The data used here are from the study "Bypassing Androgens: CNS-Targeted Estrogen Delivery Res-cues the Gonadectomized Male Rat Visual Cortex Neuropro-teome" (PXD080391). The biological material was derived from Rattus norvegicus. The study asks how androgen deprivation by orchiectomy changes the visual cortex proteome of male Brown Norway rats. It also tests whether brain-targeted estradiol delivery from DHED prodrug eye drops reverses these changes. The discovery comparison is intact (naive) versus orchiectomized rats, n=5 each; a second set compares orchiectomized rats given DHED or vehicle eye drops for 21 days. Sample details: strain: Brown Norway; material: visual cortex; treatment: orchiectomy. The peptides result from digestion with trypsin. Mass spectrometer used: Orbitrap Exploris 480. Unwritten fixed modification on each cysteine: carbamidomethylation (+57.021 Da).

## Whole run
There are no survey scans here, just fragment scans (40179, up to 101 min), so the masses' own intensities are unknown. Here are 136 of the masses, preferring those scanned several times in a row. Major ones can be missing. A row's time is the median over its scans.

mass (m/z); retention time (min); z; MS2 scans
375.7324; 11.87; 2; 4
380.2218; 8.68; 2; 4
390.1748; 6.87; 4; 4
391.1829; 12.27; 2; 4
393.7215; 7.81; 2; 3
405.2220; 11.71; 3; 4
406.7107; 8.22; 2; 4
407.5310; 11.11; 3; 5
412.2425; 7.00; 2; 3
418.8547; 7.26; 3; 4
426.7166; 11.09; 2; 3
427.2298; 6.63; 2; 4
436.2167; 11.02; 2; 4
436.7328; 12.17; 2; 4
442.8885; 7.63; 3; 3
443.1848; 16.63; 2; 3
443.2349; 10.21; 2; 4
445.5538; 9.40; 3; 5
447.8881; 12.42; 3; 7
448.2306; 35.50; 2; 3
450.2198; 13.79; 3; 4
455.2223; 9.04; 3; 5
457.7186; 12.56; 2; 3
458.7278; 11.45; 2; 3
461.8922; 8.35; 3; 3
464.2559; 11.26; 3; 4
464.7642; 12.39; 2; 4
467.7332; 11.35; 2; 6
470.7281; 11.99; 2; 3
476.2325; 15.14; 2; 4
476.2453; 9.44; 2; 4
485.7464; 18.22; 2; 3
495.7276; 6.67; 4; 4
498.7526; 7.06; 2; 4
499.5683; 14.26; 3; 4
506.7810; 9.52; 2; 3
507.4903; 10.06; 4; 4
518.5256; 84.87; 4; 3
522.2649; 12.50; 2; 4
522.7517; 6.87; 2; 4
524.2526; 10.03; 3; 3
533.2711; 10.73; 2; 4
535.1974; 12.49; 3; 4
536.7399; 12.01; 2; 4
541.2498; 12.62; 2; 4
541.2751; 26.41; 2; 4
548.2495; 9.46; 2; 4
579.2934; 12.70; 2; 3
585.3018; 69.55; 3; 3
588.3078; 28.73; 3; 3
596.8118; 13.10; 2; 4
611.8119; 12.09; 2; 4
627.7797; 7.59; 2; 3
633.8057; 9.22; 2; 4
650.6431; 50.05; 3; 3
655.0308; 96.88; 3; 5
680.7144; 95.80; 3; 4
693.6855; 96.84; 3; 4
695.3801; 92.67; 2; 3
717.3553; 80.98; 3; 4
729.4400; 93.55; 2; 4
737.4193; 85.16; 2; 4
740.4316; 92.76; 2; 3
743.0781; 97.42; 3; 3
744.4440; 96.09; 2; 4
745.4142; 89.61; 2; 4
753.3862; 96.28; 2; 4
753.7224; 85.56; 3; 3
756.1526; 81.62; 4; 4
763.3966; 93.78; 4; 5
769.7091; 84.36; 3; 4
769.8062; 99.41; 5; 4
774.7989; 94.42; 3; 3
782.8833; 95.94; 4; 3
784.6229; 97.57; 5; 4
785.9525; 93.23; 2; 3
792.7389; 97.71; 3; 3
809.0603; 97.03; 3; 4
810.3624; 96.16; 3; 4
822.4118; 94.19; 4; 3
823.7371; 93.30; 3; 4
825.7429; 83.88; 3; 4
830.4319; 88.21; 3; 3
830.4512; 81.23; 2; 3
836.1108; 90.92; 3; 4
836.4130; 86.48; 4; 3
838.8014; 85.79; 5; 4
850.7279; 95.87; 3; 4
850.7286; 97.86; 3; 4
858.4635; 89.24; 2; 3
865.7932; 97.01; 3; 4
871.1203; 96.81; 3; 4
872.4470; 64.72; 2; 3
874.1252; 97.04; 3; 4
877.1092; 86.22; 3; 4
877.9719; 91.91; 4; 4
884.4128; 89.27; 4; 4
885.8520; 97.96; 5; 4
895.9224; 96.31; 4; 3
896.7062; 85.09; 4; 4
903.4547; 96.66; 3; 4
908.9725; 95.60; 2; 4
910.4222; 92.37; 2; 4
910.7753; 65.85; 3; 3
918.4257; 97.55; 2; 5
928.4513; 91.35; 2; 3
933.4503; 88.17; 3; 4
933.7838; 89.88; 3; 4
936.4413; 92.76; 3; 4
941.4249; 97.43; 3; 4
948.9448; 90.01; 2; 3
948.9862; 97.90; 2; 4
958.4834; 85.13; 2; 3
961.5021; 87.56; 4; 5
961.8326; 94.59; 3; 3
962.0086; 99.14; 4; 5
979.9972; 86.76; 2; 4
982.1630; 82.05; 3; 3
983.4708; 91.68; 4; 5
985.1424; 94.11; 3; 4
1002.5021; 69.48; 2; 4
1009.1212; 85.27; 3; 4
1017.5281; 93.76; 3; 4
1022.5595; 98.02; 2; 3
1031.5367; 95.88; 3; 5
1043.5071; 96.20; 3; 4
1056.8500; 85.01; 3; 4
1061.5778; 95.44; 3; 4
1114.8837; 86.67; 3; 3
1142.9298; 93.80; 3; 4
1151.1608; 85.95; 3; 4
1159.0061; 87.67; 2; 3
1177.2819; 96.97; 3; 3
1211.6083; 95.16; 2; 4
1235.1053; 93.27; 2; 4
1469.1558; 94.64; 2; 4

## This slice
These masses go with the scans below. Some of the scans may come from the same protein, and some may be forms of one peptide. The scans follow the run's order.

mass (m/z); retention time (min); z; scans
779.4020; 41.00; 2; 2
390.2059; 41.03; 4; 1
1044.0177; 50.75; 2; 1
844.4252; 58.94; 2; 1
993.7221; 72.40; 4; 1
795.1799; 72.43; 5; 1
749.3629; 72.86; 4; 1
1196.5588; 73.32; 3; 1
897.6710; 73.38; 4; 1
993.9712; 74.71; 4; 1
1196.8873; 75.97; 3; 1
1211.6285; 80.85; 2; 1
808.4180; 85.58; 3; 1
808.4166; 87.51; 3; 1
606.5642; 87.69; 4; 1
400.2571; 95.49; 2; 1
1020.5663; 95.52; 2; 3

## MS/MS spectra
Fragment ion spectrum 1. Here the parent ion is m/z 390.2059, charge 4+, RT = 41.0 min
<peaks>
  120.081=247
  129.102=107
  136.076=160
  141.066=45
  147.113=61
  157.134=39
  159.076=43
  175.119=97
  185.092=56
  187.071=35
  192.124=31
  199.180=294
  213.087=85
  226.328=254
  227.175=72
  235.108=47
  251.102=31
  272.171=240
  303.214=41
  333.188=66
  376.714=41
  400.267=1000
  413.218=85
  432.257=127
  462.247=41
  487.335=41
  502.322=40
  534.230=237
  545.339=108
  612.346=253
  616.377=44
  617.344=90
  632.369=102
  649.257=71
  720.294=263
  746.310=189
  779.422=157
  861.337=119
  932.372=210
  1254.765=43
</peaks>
Top candidate: LIADFRDDPDPRK
Confidence: highly likely, 90%
From: Aspartate aminotransferase, cytoplasmic (Got1, P13221)
Assigned peaks: 120.081 (imm F), 129.102 (y1-H2O), 147.113 (y1), 192.124 (y3-NH3^2), 199.180 (a2), 227.175 (b2), 303.214 (y2), 400.267 (y3), 534.230 (int(DFRD)), 612.346 (y5)

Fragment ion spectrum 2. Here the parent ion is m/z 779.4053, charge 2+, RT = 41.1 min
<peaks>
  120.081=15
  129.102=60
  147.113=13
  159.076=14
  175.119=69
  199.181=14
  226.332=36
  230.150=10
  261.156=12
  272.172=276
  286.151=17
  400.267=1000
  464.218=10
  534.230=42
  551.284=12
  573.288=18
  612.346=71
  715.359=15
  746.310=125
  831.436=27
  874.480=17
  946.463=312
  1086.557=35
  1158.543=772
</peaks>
The same neutral mass as scan 1, in a different charge state and at about the same time. The peaks in common include that scan's y1, y3 and y5.
Top candidate: LIADFRDDPDPRK
Confidence: highly likely, 90%
From: Aspartate aminotransferase, cytoplasmic (Got1, P13221)
Assigned peaks: 120.081 (imm F), 129.102 (y1-H2O), 147.113 (y1), 199.181 (a2), 400.267 (y3), 534.230 (int(DFRD)), 573.288 (y9^2), 612.346 (y5), 831.436 (b7), 946.463 (b8), 1158.543 (b10)

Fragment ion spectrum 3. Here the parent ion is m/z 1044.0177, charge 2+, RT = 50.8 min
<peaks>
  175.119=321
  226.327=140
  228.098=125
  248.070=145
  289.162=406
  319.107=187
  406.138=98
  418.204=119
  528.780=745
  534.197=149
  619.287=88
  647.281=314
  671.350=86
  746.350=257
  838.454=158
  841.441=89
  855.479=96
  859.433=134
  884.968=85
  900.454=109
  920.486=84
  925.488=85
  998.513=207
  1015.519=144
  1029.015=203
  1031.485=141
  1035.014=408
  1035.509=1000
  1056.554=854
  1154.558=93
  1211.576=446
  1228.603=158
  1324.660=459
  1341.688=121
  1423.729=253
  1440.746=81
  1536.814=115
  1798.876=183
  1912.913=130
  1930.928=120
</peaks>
Top candidate: SCASQLVLGDNSPALRENR
Confidence: almost certain, 99%
From: Aspartate aminotransferase, cytoplasmic (Got1, P13221)
Assigned peaks: 175.119 (y1), 248.070 (b2), 289.162 (y2), 319.107 (b3), 406.138 (b4), 418.204 (y3), 528.780 (y9^2), 534.197 (b5), 619.287 (a6), 647.281 (b6), 671.350 (y12^2), 746.350 (b7), 838.454 (y7-NH3), 855.479 (y7), 859.433 (b8), 884.968 (y16^2), 920.486 (y17^2), 925.488 (y8-NH3), 1031.485 (b10), 1035.014 (prec-H2O^2), 1035.509 (prec-NH3^2), 1056.554 (y9), 1154.558 (y10-NH3), 1211.576 (y11-NH3), 1228.603 (y11), 1324.660 (y12-NH3), 1341.688 (y12), 1423.729 (y13-NH3), 1440.746 (y13), 1536.814 (y14-NH3), 1798.876 (b17), 1912.913 (b18)

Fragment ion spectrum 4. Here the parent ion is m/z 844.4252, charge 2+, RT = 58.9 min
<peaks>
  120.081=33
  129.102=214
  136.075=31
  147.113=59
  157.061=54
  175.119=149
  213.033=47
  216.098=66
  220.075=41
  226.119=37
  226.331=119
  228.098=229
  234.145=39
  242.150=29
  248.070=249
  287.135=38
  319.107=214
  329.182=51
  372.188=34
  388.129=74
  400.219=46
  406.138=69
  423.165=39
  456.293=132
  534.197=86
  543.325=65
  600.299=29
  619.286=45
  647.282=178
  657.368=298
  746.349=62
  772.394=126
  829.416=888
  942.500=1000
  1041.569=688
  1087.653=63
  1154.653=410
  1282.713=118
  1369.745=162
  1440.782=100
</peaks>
Compared with scan 3, the neutral mass is about 399.18 Da lighter. Shared peaks include that scan's b2, b3, b4, b5, b6, b7 and y1. Shifted by that mass: that scan's y7 to 456.293 (y4 here), y9 to 657.368 (y6 here), y11 to 829.416 (y8 here), y12 to 942.500 (y9 here), y13 to 1041.569 (y10 here).
Top candidate: SCASQLVLGDNSPALR
Confidence: almost certain, 99%
From: Aspartate aminotransferase, cytoplasmic (Got1, P13221)
Assigned peaks: 175.119 (y1), 216.098 (int(SQ)), 220.075 (a2), 242.150 (int(QL)), 248.070 (b2), 287.135 (int(ASQ)), 319.107 (b3), 329.182 (int(SQL)), 388.129 (b4-H2O), 400.219 (int(ASQL)), 406.138 (b4), 456.293 (y4), 534.197 (b5), 543.325 (y5), 619.286 (a6), 647.282 (b6), 657.368 (y6), 746.349 (b7), 772.394 (y7), 829.416 (y8), 942.500 (y9), 1041.569 (y10), 1154.653 (y11), 1282.713 (y12), 1369.745 (y13), 1440.782 (y14)

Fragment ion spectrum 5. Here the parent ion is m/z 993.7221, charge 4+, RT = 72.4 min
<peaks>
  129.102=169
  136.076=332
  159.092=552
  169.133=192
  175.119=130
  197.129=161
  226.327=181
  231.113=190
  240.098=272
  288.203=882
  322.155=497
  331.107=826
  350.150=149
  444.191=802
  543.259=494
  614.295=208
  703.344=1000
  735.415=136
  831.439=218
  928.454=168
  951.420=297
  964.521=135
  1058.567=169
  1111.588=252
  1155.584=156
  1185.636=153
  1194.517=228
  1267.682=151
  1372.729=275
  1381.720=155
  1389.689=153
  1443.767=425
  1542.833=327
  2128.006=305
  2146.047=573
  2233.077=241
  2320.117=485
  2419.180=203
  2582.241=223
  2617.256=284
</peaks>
Top candidate: WYNGTDNKNTPVYVSSPTWENHNGVFSAAGFKDIR
Confidence: highly likely, 90%
From: Aspartate aminotransferase, cytoplasmic (Got1, P13221)
Assigned peaks: 136.076 (imm Y), 159.092 (imm W), 169.133 (int(PV-CO)), 175.119 (y1), 197.129 (int(PV)), 288.203 (y2), 322.155 (a2), 350.150 (b2), 735.415 (y6), 964.521 (y9), 1111.588 (y10), 1194.517 (b10), 1267.682 (y12), 1381.720 (y13), 1389.689 (y25^2), 2146.047 (y19), 2233.077 (y20), 2320.117 (y21), 2419.180 (y22), 2582.241 (y23)

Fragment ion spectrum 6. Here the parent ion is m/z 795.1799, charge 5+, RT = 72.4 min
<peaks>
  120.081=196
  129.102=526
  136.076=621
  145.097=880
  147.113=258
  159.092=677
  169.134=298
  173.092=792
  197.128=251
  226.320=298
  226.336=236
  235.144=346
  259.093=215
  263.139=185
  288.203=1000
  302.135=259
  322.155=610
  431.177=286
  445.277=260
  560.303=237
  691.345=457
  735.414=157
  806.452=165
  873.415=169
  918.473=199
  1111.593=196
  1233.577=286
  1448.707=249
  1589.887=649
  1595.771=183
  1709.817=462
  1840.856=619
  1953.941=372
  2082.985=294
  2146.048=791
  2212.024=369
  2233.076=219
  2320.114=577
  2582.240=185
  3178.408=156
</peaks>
The same neutral mass as scan 5, in a different charge state and at about the same time. Shared peaks include scan 5's y2, y6, y10, y19, y20, y21 and y23.
Top candidate: WYNGTDNKNTPVYVSSPTWENHNGVFSAAGFKDIR
Confidence: about even, 60%
From: Aspartate aminotransferase, cytoplasmic (Got1, P13221), if the peptide is right
Assigned peaks: 120.081 (imm F), 136.076 (imm Y), 159.092 (imm W), 288.203 (y2), 322.155 (a2), 735.414 (y6), 806.452 (y7), 1111.593 (y10), 2146.048 (y19), 2233.076 (y20), 2320.114 (y21), 2582.240 (y23)

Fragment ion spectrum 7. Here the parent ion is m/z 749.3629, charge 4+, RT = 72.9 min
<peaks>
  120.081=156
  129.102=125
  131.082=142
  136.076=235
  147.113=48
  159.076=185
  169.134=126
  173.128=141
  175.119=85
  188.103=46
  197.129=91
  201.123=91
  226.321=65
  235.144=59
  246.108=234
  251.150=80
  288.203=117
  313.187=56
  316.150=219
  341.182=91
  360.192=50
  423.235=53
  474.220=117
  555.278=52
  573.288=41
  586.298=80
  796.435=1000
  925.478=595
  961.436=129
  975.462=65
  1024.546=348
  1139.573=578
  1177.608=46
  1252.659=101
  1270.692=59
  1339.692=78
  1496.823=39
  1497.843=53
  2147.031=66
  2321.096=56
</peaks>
Top candidate: no reliable match

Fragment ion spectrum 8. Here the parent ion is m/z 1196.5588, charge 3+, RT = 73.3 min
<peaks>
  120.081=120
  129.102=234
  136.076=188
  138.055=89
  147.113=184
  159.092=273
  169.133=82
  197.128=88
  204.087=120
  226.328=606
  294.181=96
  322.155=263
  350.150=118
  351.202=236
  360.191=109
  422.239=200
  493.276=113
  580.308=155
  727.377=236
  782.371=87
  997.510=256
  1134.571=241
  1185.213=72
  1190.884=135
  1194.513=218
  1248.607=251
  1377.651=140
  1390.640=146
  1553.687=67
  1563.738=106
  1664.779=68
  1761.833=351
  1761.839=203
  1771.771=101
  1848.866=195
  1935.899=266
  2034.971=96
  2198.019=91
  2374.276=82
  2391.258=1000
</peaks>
Against scan 5, the neutral mass is about 384.20 Da lighter. Recurring here: scan 5's b2 and b10. Shifted by that mass: scan 5's y6 to 351.202 (y3 here), y9 to 580.308 (y6 here), y10 to 727.377 (y7 here), y13 to 997.510 (y10 here), y19 to 1761.833 (y16 here).
Top candidate: WYNGTDNKNTPVYVSSPTWENHNGVFSAAGFK
Confidence: almost certain, 99%
From: Aspartate aminotransferase, cytoplasmic (Got1, P13221)
Assigned peaks: 120.081 (imm F), 129.102 (y1-H2O), 136.076 (imm Y), 147.113 (y1), 159.092 (imm W), 169.133 (int(PV-CO)), 197.128 (int(PV)), 294.181 (y2), 322.155 (a2), 350.150 (b2), 351.202 (y3), 360.191 (int(PVY)), 422.239 (y4), 493.276 (y5), 580.308 (y6), 727.377 (y7), 782.371 (y14^2), 997.510 (y10), 1134.571 (y11), 1190.884 (prec-NH3^3), 1194.513 (b10), 1248.607 (y12), 1377.651 (y13), 1390.640 (b12), 1563.738 (y14), 1664.779 (y15), 1761.833 (y16), 1848.866 (y17), 1935.899 (y18), 2034.971 (y19), 2198.019 (y20)

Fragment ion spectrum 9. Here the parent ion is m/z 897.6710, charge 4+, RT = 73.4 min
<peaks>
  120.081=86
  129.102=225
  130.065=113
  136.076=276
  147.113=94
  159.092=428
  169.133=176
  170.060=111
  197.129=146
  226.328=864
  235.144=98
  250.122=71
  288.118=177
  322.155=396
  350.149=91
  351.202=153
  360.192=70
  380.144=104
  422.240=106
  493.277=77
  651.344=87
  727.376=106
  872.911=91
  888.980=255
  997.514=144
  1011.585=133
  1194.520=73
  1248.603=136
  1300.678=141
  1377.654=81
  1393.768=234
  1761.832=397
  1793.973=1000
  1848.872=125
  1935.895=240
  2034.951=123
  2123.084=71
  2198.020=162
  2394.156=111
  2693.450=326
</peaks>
The same neutral mass as scan 8, at another charge and at about the same time. Shared peaks include scan 8's y10, y12, y13, y16, y17, y18, y19 and y20.
Top candidate: WYNGTDNKNTPVYVSSPTWENHNGVFSAAGFK
Confidence: highly likely, 90%
From: Aspartate aminotransferase, cytoplasmic (Got1, P13221)
Assigned peaks: 120.081 (imm F), 129.102 (y1-H2O), 136.076 (imm Y), 147.113 (y1), 159.092 (imm W), 169.133 (int(PV-CO)), 197.129 (int(PV)), 322.155 (a2), 350.149 (b2), 351.202 (y3), 360.192 (int(PVY)), 422.240 (y4), 493.277 (y5), 727.376 (y7), 872.911 (y16-NH3^2), 997.514 (y10), 1194.520 (b10), 1248.603 (y12), 1377.654 (y13), 1761.832 (y16), 1848.872 (y17), 1935.895 (y18), 2034.951 (y19), 2198.020 (y20), 2394.156 (y22)

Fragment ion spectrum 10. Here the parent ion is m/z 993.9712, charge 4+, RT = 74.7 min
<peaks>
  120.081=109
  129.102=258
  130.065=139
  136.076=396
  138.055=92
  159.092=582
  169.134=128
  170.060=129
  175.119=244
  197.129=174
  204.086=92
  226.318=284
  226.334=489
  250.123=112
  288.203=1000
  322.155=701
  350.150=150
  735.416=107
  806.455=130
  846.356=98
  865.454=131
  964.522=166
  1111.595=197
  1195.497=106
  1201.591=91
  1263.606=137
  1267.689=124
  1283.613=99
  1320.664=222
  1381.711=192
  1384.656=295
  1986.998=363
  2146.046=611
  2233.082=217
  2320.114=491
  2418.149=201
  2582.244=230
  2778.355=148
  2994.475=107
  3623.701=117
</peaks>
Relative to scan 5, the neutral mass is about 1.00 Da heavier. Shared peaks include scan 5's y9, y10, y12, y13, y19, y20, y21 and y23. Shifted by that mass: that scan's b10 to 1195.497.
Top candidate: WYN(+0.98)GTDNKNTPVYVSSPTWENHNGVFSAAGFKDIR
Confidence: about even, 60%
Could also be: WYNGTDN(+0.98)KNTPVYVSSPTWENHNGVFSAAGFKDIR, less likely, 10%; WYNGTDNKN(+0.98)TPVYVSSPTWENHNGVFSAAGFKDIR, less likely, 10%
From: Aspartate aminotransferase, cytoplasmic (Got1, P13221), if the peptide is right
Assigned peaks (best match): 120.081 (imm F), 136.076 (imm Y), 159.092 (imm W), 169.134 (int(PV-CO)), 175.119 (y1), 197.129 (int(PV)), 288.203 (y2), 322.155 (a2), 350.150 (b2), 735.416 (y6), 806.455 (y7), 964.522 (y9), 1111.595 (y10), 1195.497 (b10), 1201.591 (y22-NH3^2), 1267.689 (y12), 1381.711 (y13), 2146.046 (y19), 2233.082 (y20), 2320.114 (y21), 2582.244 (y23), 2778.355 (y25), 3623.701 (y33)

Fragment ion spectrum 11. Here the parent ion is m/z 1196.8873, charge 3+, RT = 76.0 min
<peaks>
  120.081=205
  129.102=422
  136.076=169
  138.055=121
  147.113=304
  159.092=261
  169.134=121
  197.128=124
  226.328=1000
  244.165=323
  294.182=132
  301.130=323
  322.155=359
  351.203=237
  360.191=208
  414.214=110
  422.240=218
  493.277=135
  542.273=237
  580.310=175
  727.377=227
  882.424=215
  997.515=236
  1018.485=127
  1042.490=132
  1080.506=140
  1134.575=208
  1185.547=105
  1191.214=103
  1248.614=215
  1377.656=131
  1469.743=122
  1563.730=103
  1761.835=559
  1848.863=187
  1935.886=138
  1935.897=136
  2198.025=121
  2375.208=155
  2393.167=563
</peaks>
Compared with scan 9, this peptide measures about 0.99 Da heavier. The peaks in common include that scan's y7, y10, y12, y13, y16, y17, y18 and y20.
Top candidate: WYN(+0.98)GTDNKNTPVYVSSPTWENHNGVFSAAGFK
Confidence: more likely than not, 65%
Could also be: WYNGTDNKN(+0.98)TPVYVSSPTWENHNGVFSAAGFK, less likely, 15%; WYNGTDN(+0.98)KNTPVYVSSPTWENHNGVFSAAGFK, less likely, 10%
From: Aspartate aminotransferase, cytoplasmic (Got1, P13221)
Assigned peaks (best match): 120.081 (imm F), 129.102 (y1-H2O), 136.076 (imm Y), 147.113 (y1), 159.092 (imm W), 169.134 (int(PV-CO)), 197.128 (int(PV)), 294.182 (y2), 322.155 (a2), 351.203 (y3), 360.191 (int(PVY)), 422.240 (y4), 493.277 (y5), 580.310 (y6), 727.377 (y7), 997.515 (y10), 1080.506 (y30^3), 1134.575 (y11), 1191.214 (prec-NH3^3), 1248.614 (y12), 1377.656 (y13), 1563.730 (y14), 1761.835 (y16), 1848.863 (y17), 1935.897 (y18), 2198.025 (y20)

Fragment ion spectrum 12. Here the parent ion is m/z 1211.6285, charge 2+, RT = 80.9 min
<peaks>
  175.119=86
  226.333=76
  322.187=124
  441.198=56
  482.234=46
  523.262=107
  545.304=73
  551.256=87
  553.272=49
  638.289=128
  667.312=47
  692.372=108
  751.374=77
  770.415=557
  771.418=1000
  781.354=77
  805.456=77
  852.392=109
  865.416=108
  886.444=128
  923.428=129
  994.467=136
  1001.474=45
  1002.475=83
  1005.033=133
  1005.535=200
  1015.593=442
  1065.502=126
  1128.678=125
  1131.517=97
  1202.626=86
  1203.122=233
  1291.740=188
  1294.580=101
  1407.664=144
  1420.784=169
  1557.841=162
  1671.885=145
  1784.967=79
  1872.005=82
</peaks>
Top candidate: IANDHSLNHEYLPILGLAEFR
Confidence: almost certain, 99%
From: Aspartate aminotransferase, cytoplasmic (Got1, P13221)
Assigned peaks: 175.119 (y1), 322.187 (y2), 523.262 (a5), 551.256 (b5), 638.289 (b6), 692.372 (y6), 751.374 (b7), 770.415 (y13-H2O^2), 805.456 (y7), 865.416 (b8), 1002.475 (b9), 1005.033 (y17^2), 1005.535 (y17^2 isotope), 1015.593 (y9), 1128.678 (y10), 1131.517 (b10), 1202.626 (prec-H2O^2), 1203.122 (prec-NH3^2), 1291.740 (y11), 1294.580 (b11), 1407.664 (b12), 1420.784 (y12), 1557.841 (y13), 1671.885 (y14), 1784.967 (y15), 1872.005 (y16)

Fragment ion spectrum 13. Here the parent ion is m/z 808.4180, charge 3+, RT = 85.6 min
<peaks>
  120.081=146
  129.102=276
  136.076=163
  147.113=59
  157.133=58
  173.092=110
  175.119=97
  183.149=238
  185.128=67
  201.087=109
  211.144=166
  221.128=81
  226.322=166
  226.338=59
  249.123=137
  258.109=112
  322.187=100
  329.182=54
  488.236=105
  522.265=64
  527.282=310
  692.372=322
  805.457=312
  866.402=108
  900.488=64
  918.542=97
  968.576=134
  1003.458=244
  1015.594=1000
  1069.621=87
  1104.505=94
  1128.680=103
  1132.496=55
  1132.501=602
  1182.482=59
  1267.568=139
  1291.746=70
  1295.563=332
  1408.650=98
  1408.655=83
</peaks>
Compared with scan 12, the neutral mass is about 0.99 Da heavier. Shared peaks include scan 12's y1, y2, y6, y7, y9, y10 and y11. Shifted by that mass: scan 12's b8 to 866.402, b9 to 1003.458, b10 to 1132.501, b11 to 1295.563, b12 to 1408.650.
Top candidate: IANDHSLN(+0.98)HEYLPILGLAEFR
Confidence: about even, 50%
Could also be: IAN(+0.98)DHSLNHEYLPILGLAEFR, about even, 40%
From: Aspartate aminotransferase, cytoplasmic (Got1, P13221)
Assigned peaks (best match): 120.081 (imm F), 136.076 (imm Y), 157.133 (a2), 173.092 (int(AE-CO)), 175.119 (y1), 183.149 (int(LP-CO)), 185.128 (b2), 201.087 (int(AE)), 211.144 (int(LP)), 322.187 (y2), 522.265 (y4), 692.372 (y6), 805.457 (y7), 866.402 (b8), 918.542 (y8), 1003.458 (b9), 1015.594 (y9), 1104.505 (a10), 1128.680 (y10), 1132.501 (b10), 1267.568 (a11), 1291.746 (y11), 1295.563 (b11), 1408.650 (b12)

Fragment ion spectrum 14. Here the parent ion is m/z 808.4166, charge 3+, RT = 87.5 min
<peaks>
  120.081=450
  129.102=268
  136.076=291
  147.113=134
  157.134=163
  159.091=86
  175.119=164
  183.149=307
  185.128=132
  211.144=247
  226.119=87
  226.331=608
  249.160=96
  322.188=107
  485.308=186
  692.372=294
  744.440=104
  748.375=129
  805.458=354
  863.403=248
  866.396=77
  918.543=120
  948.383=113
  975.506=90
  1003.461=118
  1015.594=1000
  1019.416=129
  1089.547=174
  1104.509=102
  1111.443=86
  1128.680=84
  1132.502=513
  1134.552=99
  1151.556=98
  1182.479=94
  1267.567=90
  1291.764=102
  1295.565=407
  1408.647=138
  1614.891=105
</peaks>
Compared with scan 12, the neutral mass is about 0.99 Da heavier. Shared peaks include that scan's y1, y2, y6, y7, y9 and y10. Shifted by that mass: that scan's b8 to 866.396, b9 to 1003.461, b10 to 1132.502, b11 to 1295.565, b12 to 1408.647.
Top candidate: IANDHSLN(+0.98)HEYLPILGLAEFR
Confidence: about even, 55%
Could also be: IAN(+0.98)DHSLNHEYLPILGLAEFR, about even, 40%
From: Aspartate aminotransferase, cytoplasmic (Got1, P13221)
Assigned peaks (best match): 120.081 (imm F), 136.076 (imm Y), 157.134 (a2), 175.119 (y1), 183.149 (int(LP-CO)), 185.128 (b2), 211.144 (int(LP)), 226.119 (y3^2), 322.188 (y2), 692.372 (y6), 805.458 (y7), 866.396 (b8), 918.543 (y8), 1003.461 (b9), 1015.594 (y9), 1104.509 (a10), 1128.680 (y10), 1132.502 (b10), 1267.567 (a11), 1295.565 (b11), 1408.647 (b12)

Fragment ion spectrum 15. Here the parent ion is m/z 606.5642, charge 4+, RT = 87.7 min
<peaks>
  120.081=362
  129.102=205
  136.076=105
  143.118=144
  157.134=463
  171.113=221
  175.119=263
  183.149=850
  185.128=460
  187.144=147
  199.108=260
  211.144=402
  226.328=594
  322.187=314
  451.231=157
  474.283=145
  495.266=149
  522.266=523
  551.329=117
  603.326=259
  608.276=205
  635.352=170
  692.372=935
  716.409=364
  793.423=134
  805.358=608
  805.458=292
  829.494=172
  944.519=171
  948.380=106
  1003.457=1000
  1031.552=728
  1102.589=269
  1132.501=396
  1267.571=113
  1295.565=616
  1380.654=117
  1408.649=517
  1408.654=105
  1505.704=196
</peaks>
Relative to scan 12, the neutral mass is about 0.99 Da heavier. Recurring here: scan 12's y1, y2, y6 and y7. Moved by the same mass: that scan's b9 to 1003.457, b10 to 1132.501, b11 to 1295.565, b12 to 1408.649.
Top candidate: IANDHSLN(+0.98)HEYLPILGLAEFR
Confidence: about even, 50%
Could also be: IAN(+0.98)DHSLNHEYLPILGLAEFR, about even, 45%
From: Aspartate aminotransferase, cytoplasmic (Got1, P13221)
Assigned peaks (best match): 120.081 (imm F), 136.076 (imm Y), 143.118 (int(LG-CO)), 157.134 (a2), 171.113 (int(LG)), 175.119 (y1), 183.149 (int(LP-CO)), 185.128 (b2), 211.144 (int(LP)), 322.187 (y2), 451.231 (y3), 522.266 (y4), 635.352 (y5), 692.372 (y6), 805.458 (y7), 1003.457 (b9), 1132.501 (b10), 1267.571 (a11), 1295.565 (b11), 1380.654 (a12), 1408.649 (b12), 1505.704 (b13)

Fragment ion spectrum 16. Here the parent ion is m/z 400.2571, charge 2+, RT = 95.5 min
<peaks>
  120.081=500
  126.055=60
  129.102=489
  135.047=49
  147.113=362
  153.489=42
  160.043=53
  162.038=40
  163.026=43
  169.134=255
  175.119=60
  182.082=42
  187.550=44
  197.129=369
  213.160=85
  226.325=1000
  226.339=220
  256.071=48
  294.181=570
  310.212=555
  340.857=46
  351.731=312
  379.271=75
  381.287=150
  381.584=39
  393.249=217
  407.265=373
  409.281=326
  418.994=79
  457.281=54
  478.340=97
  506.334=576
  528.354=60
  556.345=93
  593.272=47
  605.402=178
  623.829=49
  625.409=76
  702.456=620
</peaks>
Top candidate: PPVLVFK
Confidence: almost certain, 99%
From: Aspartate aminotransferase, cytoplasmic (Got1, P13221)
Assigned peaks: 120.081 (imm F), 129.102 (y1-H2O), 147.113 (y1), 169.134 (int(PV-CO)), 197.129 (int(PV)), 213.160 (int(VL)), 294.181 (b3), 310.212 (int(PVL)), 351.731 (y6^2), 379.271 (a4), 393.249 (y3), 407.265 (b4), 409.281 (int(PVLV)), 478.340 (a5), 506.334 (b5), 605.402 (y5), 702.456 (y6)

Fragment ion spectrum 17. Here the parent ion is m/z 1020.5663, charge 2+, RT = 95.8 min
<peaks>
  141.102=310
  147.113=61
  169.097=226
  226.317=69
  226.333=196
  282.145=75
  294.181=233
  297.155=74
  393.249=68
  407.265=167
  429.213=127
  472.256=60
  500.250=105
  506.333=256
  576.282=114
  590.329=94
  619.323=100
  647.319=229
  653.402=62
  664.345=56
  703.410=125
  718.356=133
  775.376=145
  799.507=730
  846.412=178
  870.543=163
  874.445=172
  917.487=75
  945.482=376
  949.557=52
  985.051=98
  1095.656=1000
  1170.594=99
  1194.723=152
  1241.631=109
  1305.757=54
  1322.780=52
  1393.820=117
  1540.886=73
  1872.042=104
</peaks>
Top candidate: APPSFFAQVPQAPPVLVFK
Confidence: almost certain, 99%
From: Aspartate aminotransferase, cytoplasmic (Got1, P13221)
Assigned peaks: 141.102 (a2), 147.113 (y1), 169.097 (b2), 282.145 (int(PPS)), 294.181 (y2), 297.155 (int(PQA)), 393.249 (y3), 407.265 (int(PPVL)), 429.213 (int(PPSF)), 472.256 (a5), 500.250 (b5), 506.333 (y4), 576.282 (int(PPSFF)), 590.329 (int(PQAPPV)), 619.323 (a6), 647.319 (b6), 653.402 (int(PPVLVF)), 718.356 (b7), 799.507 (y7), 846.412 (b8), 870.543 (y8), 917.487 (a9), 945.482 (b9), 985.051 (y18^2), 1095.656 (y10), 1170.594 (b11), 1194.723 (y11), 1241.631 (b12), 1305.757 (y12-NH3), 1322.780 (y12), 1393.820 (y13), 1540.886 (y14), 1872.042 (y17)

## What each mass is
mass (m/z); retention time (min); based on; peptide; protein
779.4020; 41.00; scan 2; LIADFRDDPDPRK; Got1
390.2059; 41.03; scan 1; LIADFRDDPDPRK; Got1
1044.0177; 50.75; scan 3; SCASQLVLGDNSPALRENR; Got1
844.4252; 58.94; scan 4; SCASQLVLGDNSPALR; Got1
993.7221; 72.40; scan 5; WYNGTDNKNTPVYVSSPTWENHNGVFSAAGFKDIR; Got1
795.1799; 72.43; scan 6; WYNGTDNKNTPVYVSSPTWENHNGVFSAAGFKDIR (uncertain); Got1, if the peptide is right
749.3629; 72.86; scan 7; not assigned; -
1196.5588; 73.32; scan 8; WYNGTDNKNTPVYVSSPTWENHNGVFSAAGFK; Got1
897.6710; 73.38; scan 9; WYNGTDNKNTPVYVSSPTWENHNGVFSAAGFK; Got1
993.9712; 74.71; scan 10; WYN(+0.98)GTDNKNTPVYVSSPTWENHNGVFSAAGFKDIR (uncertain); Got1, if the peptide is right
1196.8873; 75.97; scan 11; WYN(+0.98)GTDNKNTPVYVSSPTWENHNGVFSAAGFK (site uncertain); Got1
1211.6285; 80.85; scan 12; IANDHSLNHEYLPILGLAEFR; Got1
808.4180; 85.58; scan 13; IANDHSLN(+0.98)HEYLPILGLAEFR (site uncertain); Got1
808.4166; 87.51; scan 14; IANDHSLN(+0.98)HEYLPILGLAEFR (site uncertain); Got1
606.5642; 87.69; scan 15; IANDHSLN(+0.98)HEYLPILGLAEFR (site uncertain); Got1
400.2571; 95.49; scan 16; PPVLVFK; Got1
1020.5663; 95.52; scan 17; APPSFFAQVPQAPPVLVFK; Got1

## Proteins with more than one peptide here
- Scans 1, 2, 3, 4, 5, 8, 9, 11, 12, 13, 14, 15, 16 and 17: 8 peptides of Aspartate aminotransferase, cytoplasmic (Got1, P13221). These scans cover residues 2-33, 61-100 and 123-157 of its 413 residues. Scans 6 and 10 may belong here too.